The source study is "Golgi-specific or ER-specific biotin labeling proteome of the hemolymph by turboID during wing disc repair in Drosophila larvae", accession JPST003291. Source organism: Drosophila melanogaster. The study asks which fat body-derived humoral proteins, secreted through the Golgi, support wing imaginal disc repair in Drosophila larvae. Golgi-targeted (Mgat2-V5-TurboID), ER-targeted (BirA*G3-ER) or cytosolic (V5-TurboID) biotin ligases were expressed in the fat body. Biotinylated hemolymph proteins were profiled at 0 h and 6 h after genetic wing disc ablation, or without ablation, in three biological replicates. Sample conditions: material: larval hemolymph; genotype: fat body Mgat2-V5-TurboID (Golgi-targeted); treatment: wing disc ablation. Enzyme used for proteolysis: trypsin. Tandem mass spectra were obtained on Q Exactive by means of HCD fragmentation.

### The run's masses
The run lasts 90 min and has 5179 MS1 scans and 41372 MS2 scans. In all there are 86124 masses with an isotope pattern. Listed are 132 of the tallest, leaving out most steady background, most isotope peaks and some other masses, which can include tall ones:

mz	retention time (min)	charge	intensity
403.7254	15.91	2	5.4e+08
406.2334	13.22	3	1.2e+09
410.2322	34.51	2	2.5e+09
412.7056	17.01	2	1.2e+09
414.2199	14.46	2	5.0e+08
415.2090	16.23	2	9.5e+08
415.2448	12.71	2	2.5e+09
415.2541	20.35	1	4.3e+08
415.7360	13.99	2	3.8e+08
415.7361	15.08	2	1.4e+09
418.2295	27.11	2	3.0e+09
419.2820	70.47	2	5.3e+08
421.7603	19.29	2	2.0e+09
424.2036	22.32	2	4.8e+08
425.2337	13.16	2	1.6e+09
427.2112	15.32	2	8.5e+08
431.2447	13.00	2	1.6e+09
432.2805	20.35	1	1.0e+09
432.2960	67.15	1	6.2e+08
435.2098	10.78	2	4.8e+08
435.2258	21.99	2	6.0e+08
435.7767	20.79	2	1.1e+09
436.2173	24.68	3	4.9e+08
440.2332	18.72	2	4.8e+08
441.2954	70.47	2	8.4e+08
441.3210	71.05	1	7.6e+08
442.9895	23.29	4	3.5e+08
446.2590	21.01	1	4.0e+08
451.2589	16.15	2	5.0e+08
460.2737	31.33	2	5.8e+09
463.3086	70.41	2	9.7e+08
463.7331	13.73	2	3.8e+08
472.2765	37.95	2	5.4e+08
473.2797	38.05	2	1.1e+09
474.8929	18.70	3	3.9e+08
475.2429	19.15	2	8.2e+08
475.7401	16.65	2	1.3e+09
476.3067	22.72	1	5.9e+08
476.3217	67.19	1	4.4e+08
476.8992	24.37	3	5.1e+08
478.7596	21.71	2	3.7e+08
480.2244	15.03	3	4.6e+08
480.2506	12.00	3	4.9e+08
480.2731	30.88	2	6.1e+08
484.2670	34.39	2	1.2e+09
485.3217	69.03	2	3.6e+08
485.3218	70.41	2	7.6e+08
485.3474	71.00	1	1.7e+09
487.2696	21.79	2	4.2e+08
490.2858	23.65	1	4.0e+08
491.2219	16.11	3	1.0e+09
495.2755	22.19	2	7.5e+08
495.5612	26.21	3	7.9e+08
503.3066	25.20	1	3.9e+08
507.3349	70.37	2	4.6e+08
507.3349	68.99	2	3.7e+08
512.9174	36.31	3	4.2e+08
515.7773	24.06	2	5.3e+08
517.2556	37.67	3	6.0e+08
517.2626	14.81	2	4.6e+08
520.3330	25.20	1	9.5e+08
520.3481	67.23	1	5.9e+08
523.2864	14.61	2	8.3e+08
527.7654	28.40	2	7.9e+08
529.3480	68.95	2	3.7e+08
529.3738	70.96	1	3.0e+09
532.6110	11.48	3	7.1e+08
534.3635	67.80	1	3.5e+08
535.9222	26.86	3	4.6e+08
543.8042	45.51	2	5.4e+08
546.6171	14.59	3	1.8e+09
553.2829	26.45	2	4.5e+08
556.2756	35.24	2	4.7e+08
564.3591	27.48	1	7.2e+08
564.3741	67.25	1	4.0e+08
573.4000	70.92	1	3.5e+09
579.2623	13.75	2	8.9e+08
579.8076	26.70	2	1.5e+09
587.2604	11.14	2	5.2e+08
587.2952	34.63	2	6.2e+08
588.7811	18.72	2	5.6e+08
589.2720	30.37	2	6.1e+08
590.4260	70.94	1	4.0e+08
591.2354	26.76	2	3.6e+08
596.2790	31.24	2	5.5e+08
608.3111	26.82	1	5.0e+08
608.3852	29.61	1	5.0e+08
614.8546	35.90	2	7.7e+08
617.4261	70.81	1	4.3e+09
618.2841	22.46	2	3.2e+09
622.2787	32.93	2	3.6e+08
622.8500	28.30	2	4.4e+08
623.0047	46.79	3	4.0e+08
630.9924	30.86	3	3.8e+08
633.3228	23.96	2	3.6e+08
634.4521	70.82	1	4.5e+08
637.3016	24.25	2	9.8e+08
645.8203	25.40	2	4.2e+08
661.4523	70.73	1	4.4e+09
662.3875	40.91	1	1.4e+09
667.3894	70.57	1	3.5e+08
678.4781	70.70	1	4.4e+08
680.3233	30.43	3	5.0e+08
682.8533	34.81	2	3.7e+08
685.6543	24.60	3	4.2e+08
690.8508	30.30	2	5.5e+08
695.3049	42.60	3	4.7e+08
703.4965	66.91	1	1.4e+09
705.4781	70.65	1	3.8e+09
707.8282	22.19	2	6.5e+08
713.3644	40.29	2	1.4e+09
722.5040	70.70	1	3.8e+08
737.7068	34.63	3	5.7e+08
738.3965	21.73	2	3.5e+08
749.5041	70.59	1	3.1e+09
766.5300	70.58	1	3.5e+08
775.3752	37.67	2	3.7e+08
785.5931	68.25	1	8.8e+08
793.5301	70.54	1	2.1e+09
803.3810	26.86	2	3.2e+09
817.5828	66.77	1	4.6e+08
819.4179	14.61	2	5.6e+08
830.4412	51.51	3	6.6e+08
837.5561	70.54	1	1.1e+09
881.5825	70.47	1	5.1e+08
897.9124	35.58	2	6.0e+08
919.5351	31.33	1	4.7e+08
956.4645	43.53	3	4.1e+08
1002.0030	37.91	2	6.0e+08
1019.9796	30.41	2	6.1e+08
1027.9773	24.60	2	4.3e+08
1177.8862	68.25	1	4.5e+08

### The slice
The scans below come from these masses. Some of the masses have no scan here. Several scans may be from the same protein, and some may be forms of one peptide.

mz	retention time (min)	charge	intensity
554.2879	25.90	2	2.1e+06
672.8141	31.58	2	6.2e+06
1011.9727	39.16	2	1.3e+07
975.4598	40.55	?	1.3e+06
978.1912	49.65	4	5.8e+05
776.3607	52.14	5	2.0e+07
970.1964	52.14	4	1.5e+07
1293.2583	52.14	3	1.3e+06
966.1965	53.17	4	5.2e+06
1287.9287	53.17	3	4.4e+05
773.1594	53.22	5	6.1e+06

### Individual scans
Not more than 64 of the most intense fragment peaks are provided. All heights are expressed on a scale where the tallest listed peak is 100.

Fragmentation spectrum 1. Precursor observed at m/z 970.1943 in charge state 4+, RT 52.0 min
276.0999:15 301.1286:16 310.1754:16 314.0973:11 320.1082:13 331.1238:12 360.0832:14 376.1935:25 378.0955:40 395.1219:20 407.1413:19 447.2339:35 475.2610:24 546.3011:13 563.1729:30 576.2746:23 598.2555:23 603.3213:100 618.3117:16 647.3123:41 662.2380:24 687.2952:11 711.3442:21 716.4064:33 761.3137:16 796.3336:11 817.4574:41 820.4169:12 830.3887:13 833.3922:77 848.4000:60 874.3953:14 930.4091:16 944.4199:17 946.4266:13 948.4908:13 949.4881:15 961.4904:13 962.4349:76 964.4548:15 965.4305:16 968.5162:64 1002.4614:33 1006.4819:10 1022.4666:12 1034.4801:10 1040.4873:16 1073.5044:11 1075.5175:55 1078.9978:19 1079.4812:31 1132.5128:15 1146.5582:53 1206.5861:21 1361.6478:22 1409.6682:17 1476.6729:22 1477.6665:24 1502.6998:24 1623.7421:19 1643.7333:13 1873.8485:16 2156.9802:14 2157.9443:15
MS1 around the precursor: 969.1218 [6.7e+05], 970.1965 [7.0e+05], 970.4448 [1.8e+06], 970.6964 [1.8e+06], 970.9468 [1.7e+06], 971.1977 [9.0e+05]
Interpreted peaks: y2 at 310.1754, y3 at 447.2339, y4 at 576.2746, y5 at 647.3123, y6 at 833.3922, y7 at 962.4349, y8 at 1075.5175, y9 at 1146.5582, y11 at 1361.6478, y12 at 1476.6729, y13 at 1623.7421, y15 at 1873.8485, y17 at 2156.9802, y17++ at 1078.9978, y24++ at 1502.6998, b3 at 378.0955, b5 at 563.1729, b6 at 662.2380, b7 at 761.3137, b8 at 874.3953, y7-H2O at 944.4199, b3-CH4SO at 314.0973, b3-H2O at 360.0832, internal M[Oxidation]Q at 276.0999, internal HY at 301.1286, internal DSQ at 331.1238, internal PAHYEI at 711.3442, internal PWSYFD at 796.3336, y12 M+1 at 1477.6665
Best candidate: DDM[Oxidation]QGVVLPAHYEIHPWSYFDSQALEWAEHYK
Confidence: high, 99%
Protein: Larval serum protein 2 (Lsp2, Q24388)

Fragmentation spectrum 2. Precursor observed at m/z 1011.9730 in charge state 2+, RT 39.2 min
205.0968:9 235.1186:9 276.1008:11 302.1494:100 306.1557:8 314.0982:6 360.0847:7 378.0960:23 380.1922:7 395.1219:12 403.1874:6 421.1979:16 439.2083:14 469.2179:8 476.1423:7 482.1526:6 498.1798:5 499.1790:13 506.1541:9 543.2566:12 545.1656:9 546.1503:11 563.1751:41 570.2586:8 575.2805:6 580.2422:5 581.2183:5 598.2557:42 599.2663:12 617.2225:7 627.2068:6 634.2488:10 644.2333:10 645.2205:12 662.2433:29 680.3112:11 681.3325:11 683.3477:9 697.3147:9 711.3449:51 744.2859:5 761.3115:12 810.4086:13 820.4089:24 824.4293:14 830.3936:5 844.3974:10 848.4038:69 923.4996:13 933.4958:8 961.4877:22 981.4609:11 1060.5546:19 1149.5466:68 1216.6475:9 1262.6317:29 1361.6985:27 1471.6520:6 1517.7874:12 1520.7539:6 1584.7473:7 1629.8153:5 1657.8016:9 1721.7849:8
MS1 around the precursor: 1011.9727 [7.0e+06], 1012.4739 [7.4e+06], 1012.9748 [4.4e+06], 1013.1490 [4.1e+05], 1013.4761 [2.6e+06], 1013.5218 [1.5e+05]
Against scan 1, this peptide measures about 1854.82 Da lighter. Shared peaks include scan 1's b3, b5, b6 and b7. Shifted by that mass, divided by the ion's charge: scan 1's y24++ to 575.2805 (y9++ here).
Interpreted peaks: y1 at 205.0968, y2 at 302.1494, y3 at 439.2083, y5 at 681.3325, y6 at 844.3974, y7 at 981.4609, y9 at 1149.5466, y9++ at 575.2805, y10 at 1262.6317, y11 at 1361.6985, y13 at 1517.7874, b3 at 378.0960, b4 at 506.1541, b5 at 563.1751, b6 at 662.2433, b7 at 761.3115, b13 at 1471.6520, b14 at 1584.7473, b15 at 1721.7849, y3-H2O at 421.1979, b3-CH4SO at 314.0982, b3-H2O at 360.0847, b5-CH4SO at 499.1790, b5-H2O at 545.1656, b5-NH3 at 546.1503, b6-H2O at 644.2333, b6-NH3 at 645.2205, b7-CH4SO at 697.3147, b7-NH3 at 744.2859, b15-CH4SO at 1657.8016, a6 at 634.2488, internal HP at 235.1186, internal M[Oxidation]Q at 276.1008, internal PAH at 306.1557, internal EIH at 380.1922, internal PAHY at 469.2179, internal HYEI at 543.2566, internal PAHYEI at 711.3449
Best candidate: DDM[Oxidation]QGVVLPAHYEIHPW
Confidence: high, 99%
Protein: Larval serum protein 2 (Lsp2, Q24388)

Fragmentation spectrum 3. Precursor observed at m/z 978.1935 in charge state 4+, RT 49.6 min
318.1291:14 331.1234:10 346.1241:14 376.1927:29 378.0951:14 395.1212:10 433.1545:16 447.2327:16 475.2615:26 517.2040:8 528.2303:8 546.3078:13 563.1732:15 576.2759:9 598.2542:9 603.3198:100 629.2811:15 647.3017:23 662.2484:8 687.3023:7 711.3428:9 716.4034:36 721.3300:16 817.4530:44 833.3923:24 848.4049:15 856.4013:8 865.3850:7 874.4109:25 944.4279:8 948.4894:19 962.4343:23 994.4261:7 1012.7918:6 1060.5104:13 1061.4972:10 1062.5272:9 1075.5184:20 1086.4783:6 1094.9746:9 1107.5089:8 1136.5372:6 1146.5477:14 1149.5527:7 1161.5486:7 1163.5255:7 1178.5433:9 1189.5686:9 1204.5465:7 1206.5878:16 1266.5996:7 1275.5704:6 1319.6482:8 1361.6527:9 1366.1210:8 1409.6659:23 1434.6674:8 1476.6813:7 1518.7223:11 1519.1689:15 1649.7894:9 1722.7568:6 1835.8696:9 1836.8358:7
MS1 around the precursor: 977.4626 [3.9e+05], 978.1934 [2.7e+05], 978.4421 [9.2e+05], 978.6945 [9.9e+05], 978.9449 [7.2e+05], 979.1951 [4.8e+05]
Interpreted peaks: y3 at 447.2327, y4 at 576.2759, y6 at 833.3923, y7 at 962.4343, y8 at 1075.5184, y9 at 1146.5477, y11 at 1361.6527, y12 at 1476.6813, y17++ at 1094.9746, y18++ at 1163.5255, y21++ at 1366.1210, y24+++ at 1012.7918, b3 at 378.0951, b5 at 563.1732, b6 at 662.2484, b8 at 874.4109, y7-H2O at 944.4279, y17-NH3++ at 1086.4783, y20-H2O++ at 1275.5704, b8-H2O at 856.4013, b11-H2O at 1161.5486, internal DSQ at 331.1234, internal PAHYEI at 711.3428
Best candidate: DDM[Oxidation]QGVVLPAHYEIHPW[Dioxidation]SYFDSQALEWAEHYK
Confidence: very low, 35%
Protein: Larval serum protein 2 (Lsp2, Q24388), if the peptide is right

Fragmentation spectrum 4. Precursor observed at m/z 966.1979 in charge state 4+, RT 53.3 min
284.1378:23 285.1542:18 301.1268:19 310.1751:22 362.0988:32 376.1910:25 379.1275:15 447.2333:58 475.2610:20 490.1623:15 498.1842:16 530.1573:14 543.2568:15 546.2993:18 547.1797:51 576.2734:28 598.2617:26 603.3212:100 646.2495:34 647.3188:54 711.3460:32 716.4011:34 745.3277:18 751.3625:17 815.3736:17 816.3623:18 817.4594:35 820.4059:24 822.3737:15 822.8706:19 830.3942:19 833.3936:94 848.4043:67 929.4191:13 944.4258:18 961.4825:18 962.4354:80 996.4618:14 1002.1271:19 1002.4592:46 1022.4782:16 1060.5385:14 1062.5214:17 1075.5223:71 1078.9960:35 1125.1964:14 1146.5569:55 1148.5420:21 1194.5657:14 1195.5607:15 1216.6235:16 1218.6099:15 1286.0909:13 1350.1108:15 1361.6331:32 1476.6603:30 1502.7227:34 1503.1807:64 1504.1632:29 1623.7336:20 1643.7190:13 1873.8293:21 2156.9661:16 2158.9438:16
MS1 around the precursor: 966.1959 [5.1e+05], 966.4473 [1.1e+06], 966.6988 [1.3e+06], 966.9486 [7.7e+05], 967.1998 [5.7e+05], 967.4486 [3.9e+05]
Relative to scan 1, the neutral mass is about 15.99 Da lighter. The peaks in common include scan 1's y8, y9, y11, y12, y13, y15, y17 and y17++. Moved by the same mass: that scan's b5 to 547.1797, b6 to 646.2495, b7 to 745.3277.
Interpreted peaks: y2 at 310.1751, y3 at 447.2333, y4 at 576.2734, y5 at 647.3188, y6 at 833.3936, y7 at 962.4354, y8 at 1075.5223, y9 at 1146.5569, y11 at 1361.6331, y12 at 1476.6603, y13 at 1623.7336, y15 at 1873.8293, y17 at 2156.9661, y17++ at 1078.9960, y21++ at 1350.1108, y24+++ at 1002.1271, b3 at 362.0988, b4 at 490.1623, b5 at 547.1797, b6 at 646.2495, b7 at 745.3277, b28++ at 1643.7190, y6-H2O at 815.3736, y6-NH3 at 816.3623, y7-H2O at 944.4258, y19-NH3++ at 1195.5607, b5-NH3 at 530.1573, b22-NH3++ at 1286.0909, internal PW at 284.1378, internal QGV at 285.1542, internal HY at 301.1268, internal HYEI at 543.2568, internal PAHYE at 598.2617, internal PAHYEI at 711.3460, y24+++ M+1 at 1002.4592
Best candidate: DDMQGVVLPAHYEIHPWSYFDSQALEWAEHYK
Confidence: high, 99%
Protein: Larval serum protein 2 (Lsp2, Q24388)

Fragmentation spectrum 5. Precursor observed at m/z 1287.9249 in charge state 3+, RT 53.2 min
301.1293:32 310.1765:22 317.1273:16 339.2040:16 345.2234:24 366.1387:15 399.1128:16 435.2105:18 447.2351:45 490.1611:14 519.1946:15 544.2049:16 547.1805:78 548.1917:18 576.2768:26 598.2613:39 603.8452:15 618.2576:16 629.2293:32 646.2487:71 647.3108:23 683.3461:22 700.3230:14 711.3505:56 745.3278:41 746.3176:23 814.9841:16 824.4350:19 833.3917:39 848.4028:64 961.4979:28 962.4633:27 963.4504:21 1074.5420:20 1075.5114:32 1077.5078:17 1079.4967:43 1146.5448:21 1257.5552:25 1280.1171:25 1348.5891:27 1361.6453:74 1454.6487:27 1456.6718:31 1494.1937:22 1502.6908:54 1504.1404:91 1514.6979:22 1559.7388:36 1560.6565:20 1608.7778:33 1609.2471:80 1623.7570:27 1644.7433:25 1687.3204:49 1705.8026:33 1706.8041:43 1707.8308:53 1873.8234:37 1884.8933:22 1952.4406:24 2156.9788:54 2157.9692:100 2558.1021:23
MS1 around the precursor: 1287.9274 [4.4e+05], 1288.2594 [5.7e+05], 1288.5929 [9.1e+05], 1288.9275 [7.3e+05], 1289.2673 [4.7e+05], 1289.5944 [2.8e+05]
The same neutral mass as scan 4, at another charge and at about the same time. Recurring here: scan 4's y5, y6, y8, y9, y11, y13, y15 and y17.
Interpreted peaks: y2 at 310.1765, y3 at 447.2351, y4 at 576.2768, y5 at 647.3108, y6 at 833.3917, y8 at 1075.5114, y9 at 1146.5448, y11 at 1361.6453, y13 at 1623.7570, y15 at 1873.8234, y17 at 2156.9788, y24++ at 1502.6908, y26++ at 1608.7778, b4 at 490.1611, b5 at 547.1805, b6 at 646.2487, b7 at 745.3278, b15 at 1705.8026, y24-NH3++ at 1494.1937, b6-NH3 at 629.2293, a6 at 618.2576, internal MQG at 317.1273, internal PAHYE at 598.2613, internal PAHYEI at 711.3505, b15 M+1 at 1706.8041, y17 M+1 at 2157.9692
Best candidate: DDMQGVVLPAHYEIHPWSYFDSQALEWAEHYK
Confidence: high, 99%
Protein: Larval serum protein 2 (Lsp2, Q24388)

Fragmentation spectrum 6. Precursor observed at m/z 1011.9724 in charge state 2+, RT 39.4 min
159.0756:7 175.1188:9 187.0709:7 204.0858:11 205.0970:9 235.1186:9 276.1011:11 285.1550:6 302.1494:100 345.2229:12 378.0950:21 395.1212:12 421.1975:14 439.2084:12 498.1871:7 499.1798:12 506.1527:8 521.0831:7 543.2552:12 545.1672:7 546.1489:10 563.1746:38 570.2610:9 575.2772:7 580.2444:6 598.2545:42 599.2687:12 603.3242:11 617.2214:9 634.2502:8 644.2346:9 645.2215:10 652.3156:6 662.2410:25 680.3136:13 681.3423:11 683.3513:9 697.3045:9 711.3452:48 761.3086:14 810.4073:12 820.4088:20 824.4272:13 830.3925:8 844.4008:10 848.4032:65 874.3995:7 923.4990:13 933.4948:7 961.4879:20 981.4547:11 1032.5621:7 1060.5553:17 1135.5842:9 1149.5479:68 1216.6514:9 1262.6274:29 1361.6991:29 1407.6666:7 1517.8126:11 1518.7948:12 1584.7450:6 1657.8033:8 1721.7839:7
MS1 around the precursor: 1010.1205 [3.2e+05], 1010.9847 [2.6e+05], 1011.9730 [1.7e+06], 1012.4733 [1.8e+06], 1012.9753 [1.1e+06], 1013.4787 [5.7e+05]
The same precursor as scan 2 and at about the same time. The peaks in common include that scan's y5, y6, y7, y9, y9++, y10, y11 and y13.
Interpreted peaks: y1 at 205.0970, y2 at 302.1494, y3 at 439.2084, y5 at 681.3423, y6 at 844.4008, y7 at 981.4547, y9 at 1149.5479, y9++ at 575.2772, y10 at 1262.6274, y11 at 1361.6991, y13 at 1517.8126, b3 at 378.0950, b4 at 506.1527, b5 at 563.1746, b6 at 662.2410, b7 at 761.3086, b8 at 874.3995, b14 at 1584.7450, b15 at 1721.7839, y3-H2O at 421.1975, b5-CH4SO at 499.1798, b5-H2O at 545.1672, b5-NH3 at 546.1489, b6-H2O at 644.2346, b6-NH3 at 645.2215, b15-CH4SO at 1657.8033, a6 at 634.2502, internal HP at 235.1186, internal M[Oxidation]Q at 276.1011, internal QGV at 285.1550, internal HYEI at 543.2552, internal PAHYEI at 711.3452
Best candidate: DDM[Oxidation]QGVVLPAHYEIHPW
Confidence: high, 99%
Protein: Larval serum protein 2 (Lsp2, Q24388)

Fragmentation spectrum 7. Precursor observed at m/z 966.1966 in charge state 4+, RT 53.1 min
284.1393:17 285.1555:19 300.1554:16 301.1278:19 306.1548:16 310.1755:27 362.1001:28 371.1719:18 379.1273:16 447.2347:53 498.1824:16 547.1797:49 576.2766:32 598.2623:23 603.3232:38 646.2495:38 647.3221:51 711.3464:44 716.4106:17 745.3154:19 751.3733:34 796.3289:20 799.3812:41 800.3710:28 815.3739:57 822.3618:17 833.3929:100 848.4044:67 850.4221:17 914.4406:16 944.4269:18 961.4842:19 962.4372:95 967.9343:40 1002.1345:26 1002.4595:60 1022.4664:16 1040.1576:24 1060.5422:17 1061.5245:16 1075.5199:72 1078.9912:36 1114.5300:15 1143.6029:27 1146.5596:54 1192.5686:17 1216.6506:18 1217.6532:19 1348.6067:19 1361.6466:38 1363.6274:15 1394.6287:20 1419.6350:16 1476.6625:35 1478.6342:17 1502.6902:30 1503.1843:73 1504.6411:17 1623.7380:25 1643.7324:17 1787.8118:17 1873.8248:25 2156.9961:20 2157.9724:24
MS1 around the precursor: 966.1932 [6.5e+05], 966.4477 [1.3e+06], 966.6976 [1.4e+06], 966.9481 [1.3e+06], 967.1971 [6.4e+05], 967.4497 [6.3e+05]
The same neutral mass as scan 5, at another charge and at about the same time. Shared peaks include that scan's y6, y8, y9, y11, y13, y15, y17 and y24++.
Interpreted peaks: y2 at 310.1755, y3 at 447.2347, y4 at 576.2766, y5 at 647.3221, y6 at 833.3929, y7 at 962.4372, y8 at 1075.5199, y9 at 1146.5596, y11 at 1361.6466, y12 at 1476.6625, y13 at 1623.7380, y15 at 1873.8248, y17 at 2156.9961, y17++ at 1078.9912, y24++ at 1502.6902, y24+++ at 1002.1345, b3 at 362.1001, b5 at 547.1797, b6 at 646.2495, b7 at 745.3154, b28++ at 1643.7324, y6-H2O at 815.3739, y7-H2O at 944.4269, internal PW at 284.1393, internal QGV at 285.1555, internal HY at 301.1278, internal PAH at 306.1548, internal PWS at 371.1719, internal PAHYE at 598.2623, internal PAHYEI at 711.3464, internal PWSYFD at 796.3289, y24++ M+1 at 1503.1843
Best candidate: DDMQGVVLPAHYEIHPWSYFDSQALEWAEHYK
Confidence: high, 99%
Protein: Larval serum protein 2 (Lsp2, Q24388)

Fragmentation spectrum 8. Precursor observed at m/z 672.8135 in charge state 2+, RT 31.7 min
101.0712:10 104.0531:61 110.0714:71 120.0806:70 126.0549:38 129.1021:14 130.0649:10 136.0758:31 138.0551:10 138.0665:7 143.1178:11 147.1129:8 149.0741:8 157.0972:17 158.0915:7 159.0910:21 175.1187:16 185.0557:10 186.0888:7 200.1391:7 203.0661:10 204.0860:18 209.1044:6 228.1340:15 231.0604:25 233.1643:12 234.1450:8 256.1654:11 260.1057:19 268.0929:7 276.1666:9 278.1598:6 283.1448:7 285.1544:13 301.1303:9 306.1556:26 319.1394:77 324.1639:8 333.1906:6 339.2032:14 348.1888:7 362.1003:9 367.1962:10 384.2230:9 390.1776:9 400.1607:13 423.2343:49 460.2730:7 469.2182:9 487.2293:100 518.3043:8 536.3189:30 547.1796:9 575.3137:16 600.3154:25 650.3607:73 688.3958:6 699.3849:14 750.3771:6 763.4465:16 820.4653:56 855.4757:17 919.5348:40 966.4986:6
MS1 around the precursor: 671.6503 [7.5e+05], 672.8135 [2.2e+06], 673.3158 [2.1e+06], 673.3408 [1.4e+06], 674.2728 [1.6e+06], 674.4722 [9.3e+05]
Interpreted peaks: y2 at 319.1394, y3 at 390.1776, y4 at 487.2293, y5 at 600.3154, y6 at 699.3849, y8 at 855.4757, b2 at 231.0604, b3 at 362.1003, b5 at 547.1796, y2-H2O at 301.1303, y4-H2O at 469.2182, y9-NH3 at 966.4986, a2 at 203.0661, internal GVV at 256.1654, internal QGV at 285.1544, internal PAH at 306.1556, internal QGVV at 384.2230, imm(Q) at 101.0712, imm(M) at 104.0531, imm(H) at 110.0714, imm(Y) at 136.0758
Best candidate: DDMQGVVLPAHY
Confidence: high, 99%
Protein: Larval serum protein 2 (Lsp2, Q24388)

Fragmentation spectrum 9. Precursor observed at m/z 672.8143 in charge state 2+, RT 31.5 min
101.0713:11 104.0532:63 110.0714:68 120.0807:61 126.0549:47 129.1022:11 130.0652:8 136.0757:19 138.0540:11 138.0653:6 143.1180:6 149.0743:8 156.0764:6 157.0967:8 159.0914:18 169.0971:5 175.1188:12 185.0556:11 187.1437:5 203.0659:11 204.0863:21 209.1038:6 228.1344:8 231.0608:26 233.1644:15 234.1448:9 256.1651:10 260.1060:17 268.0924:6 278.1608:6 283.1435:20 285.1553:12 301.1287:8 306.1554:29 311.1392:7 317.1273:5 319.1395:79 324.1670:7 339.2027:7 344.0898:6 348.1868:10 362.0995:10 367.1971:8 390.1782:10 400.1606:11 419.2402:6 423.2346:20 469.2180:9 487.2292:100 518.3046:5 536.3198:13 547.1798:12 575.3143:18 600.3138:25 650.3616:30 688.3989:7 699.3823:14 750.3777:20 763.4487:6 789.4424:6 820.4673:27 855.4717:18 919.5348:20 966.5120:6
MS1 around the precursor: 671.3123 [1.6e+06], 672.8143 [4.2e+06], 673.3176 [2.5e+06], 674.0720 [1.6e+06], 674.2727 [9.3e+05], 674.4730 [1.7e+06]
Same precursor as scan 8 and at about the same time. Recurring here: that scan's b3, b5, y2, y3, y4, y5, y6 and y8.
Interpreted peaks: y2 at 319.1395, y3 at 390.1782, y4 at 487.2292, y5 at 600.3138, y6 at 699.3823, y8 at 855.4717, b2 at 231.0608, b3 at 362.0995, b5 at 547.1798, y2-H2O at 301.1287, y4-H2O at 469.2180, y9-NH3 at 966.5120, b3-H2O at 344.0898, a2 at 203.0659, internal GV-CO at 129.1022, internal GV at 157.0967, internal PA at 169.0971, internal AH at 209.1038, internal GVV at 256.1651, internal MQ at 260.1060, internal QGV at 285.1553, internal PAH at 306.1554, internal MQG at 317.1273, internal LPAH at 419.2402, imm(Q) at 101.0713, imm(M) at 104.0532, imm(H) at 110.0714, imm(Y) at 136.0757
Best candidate: DDMQGVVLPAHY
Confidence: high, 99%
Protein: Larval serum protein 2 (Lsp2, Q24388)

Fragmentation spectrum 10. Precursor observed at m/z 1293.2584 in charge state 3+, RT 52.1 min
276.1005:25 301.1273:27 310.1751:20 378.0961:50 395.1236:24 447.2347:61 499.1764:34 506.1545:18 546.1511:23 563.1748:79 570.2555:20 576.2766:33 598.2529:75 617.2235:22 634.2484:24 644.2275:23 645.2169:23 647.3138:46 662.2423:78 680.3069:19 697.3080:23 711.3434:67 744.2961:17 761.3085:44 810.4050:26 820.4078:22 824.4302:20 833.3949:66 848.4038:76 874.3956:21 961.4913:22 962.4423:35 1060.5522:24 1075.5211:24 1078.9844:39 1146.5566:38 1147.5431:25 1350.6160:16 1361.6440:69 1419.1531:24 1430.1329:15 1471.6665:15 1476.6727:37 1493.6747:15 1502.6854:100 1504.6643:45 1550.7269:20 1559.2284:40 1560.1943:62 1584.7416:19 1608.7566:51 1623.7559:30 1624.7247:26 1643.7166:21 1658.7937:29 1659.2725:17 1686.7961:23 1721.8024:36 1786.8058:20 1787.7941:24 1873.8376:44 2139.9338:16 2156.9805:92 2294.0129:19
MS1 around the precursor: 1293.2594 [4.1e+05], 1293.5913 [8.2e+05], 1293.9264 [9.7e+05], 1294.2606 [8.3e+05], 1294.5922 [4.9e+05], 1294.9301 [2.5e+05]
The same neutral mass as scan 1, in a different charge state and at about the same time. Shared peaks include scan 1's y9, y11, y12, y13, y15, y17, y17++ and y24++.
Interpreted peaks: y2 at 310.1751, y3 at 447.2347, y4 at 576.2766, y5 at 647.3138, y6 at 833.3949, y7 at 962.4423, y8 at 1075.5211, y9 at 1146.5566, y11 at 1361.6440, y12 at 1476.6727, y13 at 1623.7559, y14 at 1786.8058, y15 at 1873.8376, y17 at 2156.9805, y17++ at 1078.9844, y18 at 2294.0129, y24++ at 1502.6854, y25++ at 1559.2284, y26++ at 1608.7566, y28++ at 1686.7961, b3 at 378.0961, b4 at 506.1545, b5 at 563.1748, b6 at 662.2423, b7 at 761.3085, b8 at 874.3956, b13 at 1471.6665, b14 at 1584.7416, b15 at 1721.8024, y17-NH3 at 2139.9338, y24-H2O++ at 1493.6747, y25-NH3++ at 1550.7269, b5-CH4SO at 499.1764, b5-NH3 at 546.1511, b6-H2O at 644.2275, b6-NH3 at 645.2169, b7-NH3 at 744.2961, a6 at 634.2484, internal M[Oxidation]Q at 276.1005, internal HY at 301.1273, internal PAHYEI at 711.3434, y14 M+1 at 1787.7941
Best candidate: DDM[Oxidation]QGVVLPAHYEIHPWSYFDSQALEWAEHYK
Confidence: high, 99%
Protein: Larval serum protein 2 (Lsp2, Q24388)

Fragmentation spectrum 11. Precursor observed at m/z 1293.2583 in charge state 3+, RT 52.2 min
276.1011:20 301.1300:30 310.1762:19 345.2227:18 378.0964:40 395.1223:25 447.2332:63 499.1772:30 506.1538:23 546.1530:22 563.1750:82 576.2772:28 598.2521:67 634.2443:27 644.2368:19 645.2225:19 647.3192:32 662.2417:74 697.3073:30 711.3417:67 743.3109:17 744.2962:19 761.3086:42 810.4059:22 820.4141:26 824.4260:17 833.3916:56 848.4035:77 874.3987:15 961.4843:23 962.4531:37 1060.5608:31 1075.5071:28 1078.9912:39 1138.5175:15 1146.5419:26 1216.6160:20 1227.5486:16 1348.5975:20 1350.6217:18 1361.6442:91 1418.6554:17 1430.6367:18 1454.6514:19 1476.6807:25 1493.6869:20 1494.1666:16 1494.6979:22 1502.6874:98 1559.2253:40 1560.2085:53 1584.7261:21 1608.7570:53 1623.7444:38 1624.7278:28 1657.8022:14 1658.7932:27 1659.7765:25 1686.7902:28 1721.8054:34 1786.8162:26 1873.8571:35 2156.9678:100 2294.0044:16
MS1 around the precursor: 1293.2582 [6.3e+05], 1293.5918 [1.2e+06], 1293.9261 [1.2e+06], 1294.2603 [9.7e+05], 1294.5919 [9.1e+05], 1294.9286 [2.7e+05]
Same precursor as scan 10 and at about the same time. The peaks in common include scan 10's y15, y17, y17++, y18, y24++, y25++, y26++ and y28++.
Interpreted peaks: y2 at 310.1762, y3 at 447.2332, y4 at 576.2772, y5 at 647.3192, y6 at 833.3916, y7 at 962.4531, y8 at 1075.5071, y9 at 1146.5419, y11 at 1361.6442, y12 at 1476.6807, y13 at 1623.7444, y14 at 1786.8162, y15 at 1873.8571, y17 at 2156.9678, y17++ at 1078.9912, y18 at 2294.0044, y22++ at 1418.6554, y24++ at 1502.6874, y25++ at 1559.2253, y26++ at 1608.7570, y28++ at 1686.7902, b3 at 378.0964, b4 at 506.1538, b5 at 563.1750, b6 at 662.2417, b7 at 761.3086, b8 at 874.3987, b14 at 1584.7261, b15 at 1721.8054, y18-H2O++ at 1138.5175, y24-H2O++ at 1493.6869, y24-NH3++ at 1494.1666, b5-CH4SO at 499.1772, b5-NH3 at 546.1530, b6-H2O at 644.2368, b6-NH3 at 645.2225, b7-H2O at 743.3109, b7-NH3 at 744.2962, b13-NH3 at 1454.6514, b15-CH4SO at 1657.8022, a6 at 634.2443, internal M[Oxidation]Q at 276.1011, internal HY at 301.1300, internal PAHYEI at 711.3417, b15-CH4SO M+1 at 1658.7932
Best candidate: DDM[Oxidation]QGVVLPAHYEIHPWSYFDSQALEWAEHYK
Confidence: high, 99%
Protein: Larval serum protein 2 (Lsp2, Q24388)

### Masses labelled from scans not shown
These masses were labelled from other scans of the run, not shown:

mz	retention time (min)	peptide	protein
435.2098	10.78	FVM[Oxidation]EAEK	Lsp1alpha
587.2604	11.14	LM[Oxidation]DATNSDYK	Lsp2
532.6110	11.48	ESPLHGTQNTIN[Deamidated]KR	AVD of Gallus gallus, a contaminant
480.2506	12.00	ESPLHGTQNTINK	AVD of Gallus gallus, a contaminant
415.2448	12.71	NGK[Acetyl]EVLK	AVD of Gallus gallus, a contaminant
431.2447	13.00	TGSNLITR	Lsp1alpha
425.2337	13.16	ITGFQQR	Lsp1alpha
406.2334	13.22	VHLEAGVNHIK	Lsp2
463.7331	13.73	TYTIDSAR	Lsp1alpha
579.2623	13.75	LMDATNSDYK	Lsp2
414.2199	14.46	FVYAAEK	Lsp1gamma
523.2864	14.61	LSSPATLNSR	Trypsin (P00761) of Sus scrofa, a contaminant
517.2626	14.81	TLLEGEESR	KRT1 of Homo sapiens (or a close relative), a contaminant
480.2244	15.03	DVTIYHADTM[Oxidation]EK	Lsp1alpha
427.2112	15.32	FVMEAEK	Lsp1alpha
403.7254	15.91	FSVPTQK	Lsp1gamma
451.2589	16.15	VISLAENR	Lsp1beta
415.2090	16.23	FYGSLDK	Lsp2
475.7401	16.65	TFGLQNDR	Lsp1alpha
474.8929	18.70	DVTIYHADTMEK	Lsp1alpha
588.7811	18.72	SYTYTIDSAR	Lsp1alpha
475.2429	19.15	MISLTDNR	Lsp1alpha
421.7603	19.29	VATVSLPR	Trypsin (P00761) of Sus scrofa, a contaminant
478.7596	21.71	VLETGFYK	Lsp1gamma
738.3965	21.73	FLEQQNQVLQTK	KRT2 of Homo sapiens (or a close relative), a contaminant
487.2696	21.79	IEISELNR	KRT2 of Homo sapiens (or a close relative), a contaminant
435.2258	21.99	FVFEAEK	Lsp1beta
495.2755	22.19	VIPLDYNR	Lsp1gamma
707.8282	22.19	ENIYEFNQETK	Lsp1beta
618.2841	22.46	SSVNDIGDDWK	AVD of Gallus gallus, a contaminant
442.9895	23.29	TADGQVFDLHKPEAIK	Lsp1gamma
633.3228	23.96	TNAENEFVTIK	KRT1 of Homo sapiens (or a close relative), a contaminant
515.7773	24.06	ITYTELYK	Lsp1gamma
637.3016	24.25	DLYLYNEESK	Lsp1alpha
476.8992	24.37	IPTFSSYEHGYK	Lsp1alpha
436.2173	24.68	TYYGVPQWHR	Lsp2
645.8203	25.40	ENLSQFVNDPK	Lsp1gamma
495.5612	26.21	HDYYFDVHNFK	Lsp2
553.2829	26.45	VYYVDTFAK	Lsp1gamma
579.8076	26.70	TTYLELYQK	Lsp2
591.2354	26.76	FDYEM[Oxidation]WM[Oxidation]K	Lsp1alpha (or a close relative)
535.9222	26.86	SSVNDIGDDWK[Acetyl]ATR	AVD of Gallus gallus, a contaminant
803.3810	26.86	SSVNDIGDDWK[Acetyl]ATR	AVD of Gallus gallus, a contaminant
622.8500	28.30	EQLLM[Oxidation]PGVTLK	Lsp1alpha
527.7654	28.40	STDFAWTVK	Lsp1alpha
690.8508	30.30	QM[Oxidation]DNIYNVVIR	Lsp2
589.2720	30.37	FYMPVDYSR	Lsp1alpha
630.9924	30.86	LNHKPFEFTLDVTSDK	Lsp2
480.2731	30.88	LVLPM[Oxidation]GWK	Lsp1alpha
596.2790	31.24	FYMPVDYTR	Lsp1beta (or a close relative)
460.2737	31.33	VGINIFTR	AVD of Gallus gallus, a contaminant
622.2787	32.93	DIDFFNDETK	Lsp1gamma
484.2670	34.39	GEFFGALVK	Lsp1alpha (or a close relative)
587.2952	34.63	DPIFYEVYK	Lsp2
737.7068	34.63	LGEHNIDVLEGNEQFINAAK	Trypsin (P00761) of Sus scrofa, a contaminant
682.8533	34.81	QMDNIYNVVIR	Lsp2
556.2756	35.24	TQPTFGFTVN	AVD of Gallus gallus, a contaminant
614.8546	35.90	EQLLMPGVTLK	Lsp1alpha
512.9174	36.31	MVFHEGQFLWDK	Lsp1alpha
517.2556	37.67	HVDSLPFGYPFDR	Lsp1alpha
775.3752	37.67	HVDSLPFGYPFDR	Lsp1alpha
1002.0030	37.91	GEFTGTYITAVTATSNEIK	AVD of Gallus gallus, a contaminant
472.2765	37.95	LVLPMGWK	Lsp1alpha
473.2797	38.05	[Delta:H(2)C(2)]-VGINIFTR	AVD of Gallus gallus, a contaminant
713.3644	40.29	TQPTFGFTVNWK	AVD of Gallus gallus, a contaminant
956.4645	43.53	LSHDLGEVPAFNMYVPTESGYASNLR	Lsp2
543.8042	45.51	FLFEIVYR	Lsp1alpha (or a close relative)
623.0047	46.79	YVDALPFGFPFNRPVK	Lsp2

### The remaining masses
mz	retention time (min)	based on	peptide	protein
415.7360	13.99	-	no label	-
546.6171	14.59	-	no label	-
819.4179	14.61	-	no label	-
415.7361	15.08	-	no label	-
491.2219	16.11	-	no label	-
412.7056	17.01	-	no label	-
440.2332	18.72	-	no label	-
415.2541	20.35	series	likely a PEG-type polymer or detergent, one of a series with steps of C2H4O	-
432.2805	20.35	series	likely a PEG-type polymer or detergent, one of a series with steps of C2H4O	-
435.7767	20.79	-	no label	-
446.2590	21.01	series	likely a PEG-type polymer or detergent, one of a series with steps of C2H4O	-
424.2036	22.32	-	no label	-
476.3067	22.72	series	likely a PEG-type polymer or detergent, one of a series with steps of C2H4O	-
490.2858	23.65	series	likely a PEG-type polymer or detergent, one of a series with steps of C2H4O	-
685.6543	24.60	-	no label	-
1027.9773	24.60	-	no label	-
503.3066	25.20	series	likely a PEG-type polymer or detergent, one of a series with steps of C2H4O	-
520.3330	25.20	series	likely a PEG-type polymer or detergent, one of a series with steps of C2H4O	-
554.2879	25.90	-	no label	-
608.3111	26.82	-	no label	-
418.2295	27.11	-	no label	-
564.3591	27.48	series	likely a PEG-type polymer or detergent, one of a series with steps of C2H4O	-
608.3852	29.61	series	likely a PEG-type polymer or detergent, one of a series with steps of C2H4O	-
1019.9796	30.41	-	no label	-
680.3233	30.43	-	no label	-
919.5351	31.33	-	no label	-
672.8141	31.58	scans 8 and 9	DDMQGVVLPAHY	Lsp2
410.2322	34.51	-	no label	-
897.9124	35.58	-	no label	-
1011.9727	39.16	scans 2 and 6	DDM[Oxidation]QGVVLPAHYEIHPW	Lsp2
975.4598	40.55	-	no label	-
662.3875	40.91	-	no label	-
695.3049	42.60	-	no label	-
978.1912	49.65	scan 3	DDM[Oxidation]QGVVLPAHYEIHPW[Dioxidation]SYFDSQALEWAEHYK (only a guess)	Lsp2, if the peptide is right
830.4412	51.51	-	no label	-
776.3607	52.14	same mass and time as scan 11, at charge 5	DDM[Oxidation]QGVVLPAHYEIHPWSYFDSQALEWAEHYK	Lsp2
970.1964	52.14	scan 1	DDM[Oxidation]QGVVLPAHYEIHPWSYFDSQALEWAEHYK	Lsp2
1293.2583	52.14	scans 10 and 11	DDM[Oxidation]QGVVLPAHYEIHPWSYFDSQALEWAEHYK	Lsp2
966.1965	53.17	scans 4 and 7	DDMQGVVLPAHYEIHPWSYFDSQALEWAEHYK	Lsp2
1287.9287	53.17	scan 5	DDMQGVVLPAHYEIHPWSYFDSQALEWAEHYK	Lsp2
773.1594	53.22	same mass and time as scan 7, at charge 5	DDMQGVVLPAHYEIHPWSYFDSQALEWAEHYK	Lsp2
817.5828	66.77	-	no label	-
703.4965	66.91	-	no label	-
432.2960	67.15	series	likely a PEG-type polymer or detergent, one of a series with steps of C2H4O	-
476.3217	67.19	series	likely a PEG-type polymer or detergent, one of a series with steps of C2H4O	-
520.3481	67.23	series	likely a PEG-type polymer or detergent, one of a series with steps of C2H4O	-
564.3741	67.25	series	likely a PEG-type polymer or detergent, one of a series with steps of C2H4O	-
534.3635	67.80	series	likely a PEG-type polymer or detergent, one of a series with steps of C2H4O	-
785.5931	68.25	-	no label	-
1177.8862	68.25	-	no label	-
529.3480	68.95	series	likely a PEG-type polymer or detergent, one of a series with steps of C2H4O	-
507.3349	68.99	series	likely a PEG-type polymer or detergent, one of a series with steps of C2H4O	-
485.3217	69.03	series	likely a PEG-type polymer or detergent, one of a series with steps of C2H4O	-
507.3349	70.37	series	likely a PEG-type polymer or detergent, one of a series with steps of C2H4O	-
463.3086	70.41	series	likely a PEG-type polymer or detergent, one of a series with steps of C2H4O	-
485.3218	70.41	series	likely a PEG-type polymer or detergent, one of a series with steps of C2H4O	-
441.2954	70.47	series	likely a PEG-type polymer or detergent, one of a series with steps of C2H4O	-
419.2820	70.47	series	likely a PEG-type polymer or detergent, one of a series with steps of C2H4O	-
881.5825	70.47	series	likely a PEG-type polymer or detergent, one of a series with steps of C2H4O	-
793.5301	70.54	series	likely a PEG-type polymer or detergent, one of a series with steps of C2H4O	-
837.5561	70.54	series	likely a PEG-type polymer or detergent, one of a series with steps of C2H4O	-
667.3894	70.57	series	likely a PEG-type polymer or detergent, one of a series with steps of C2H4O	-
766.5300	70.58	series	likely a PEG-type polymer or detergent, one of a series with steps of C2H4O	-
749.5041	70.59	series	likely a PEG-type polymer or detergent, one of a series with steps of C2H4O	-
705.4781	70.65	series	likely a PEG-type polymer or detergent, one of a series with steps of C2H4O	-
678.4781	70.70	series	likely a PEG-type polymer or detergent, one of a series with steps of C2H4O	-
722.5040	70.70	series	likely a PEG-type polymer or detergent, one of a series with steps of C2H4O	-
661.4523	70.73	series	likely a PEG-type polymer or detergent, one of a series with steps of C2H4O	-
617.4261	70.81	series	likely a PEG-type polymer or detergent, one of a series with steps of C2H4O	-
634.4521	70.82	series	likely a PEG-type polymer or detergent, one of a series with steps of C2H4O	-
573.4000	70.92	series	likely a PEG-type polymer or detergent, one of a series with steps of C2H4O	-
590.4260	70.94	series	likely a PEG-type polymer or detergent, one of a series with steps of C2H4O	-
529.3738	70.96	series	likely a PEG-type polymer or detergent, one of a series with steps of C2H4O	-
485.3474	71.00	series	likely a PEG-type polymer or detergent, one of a series with steps of C2H4O	-
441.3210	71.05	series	likely a PEG-type polymer or detergent, one of a series with steps of C2H4O	-

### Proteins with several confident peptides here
- Scans 1, 2, 4, 5, 6, 7, 8, 9, 10 and 11: 3 peptides of Larval serum protein 2 (Lsp2, Q24388). These scans cover residues 152-183 of its 701 residues. Scan 3 may belong here too.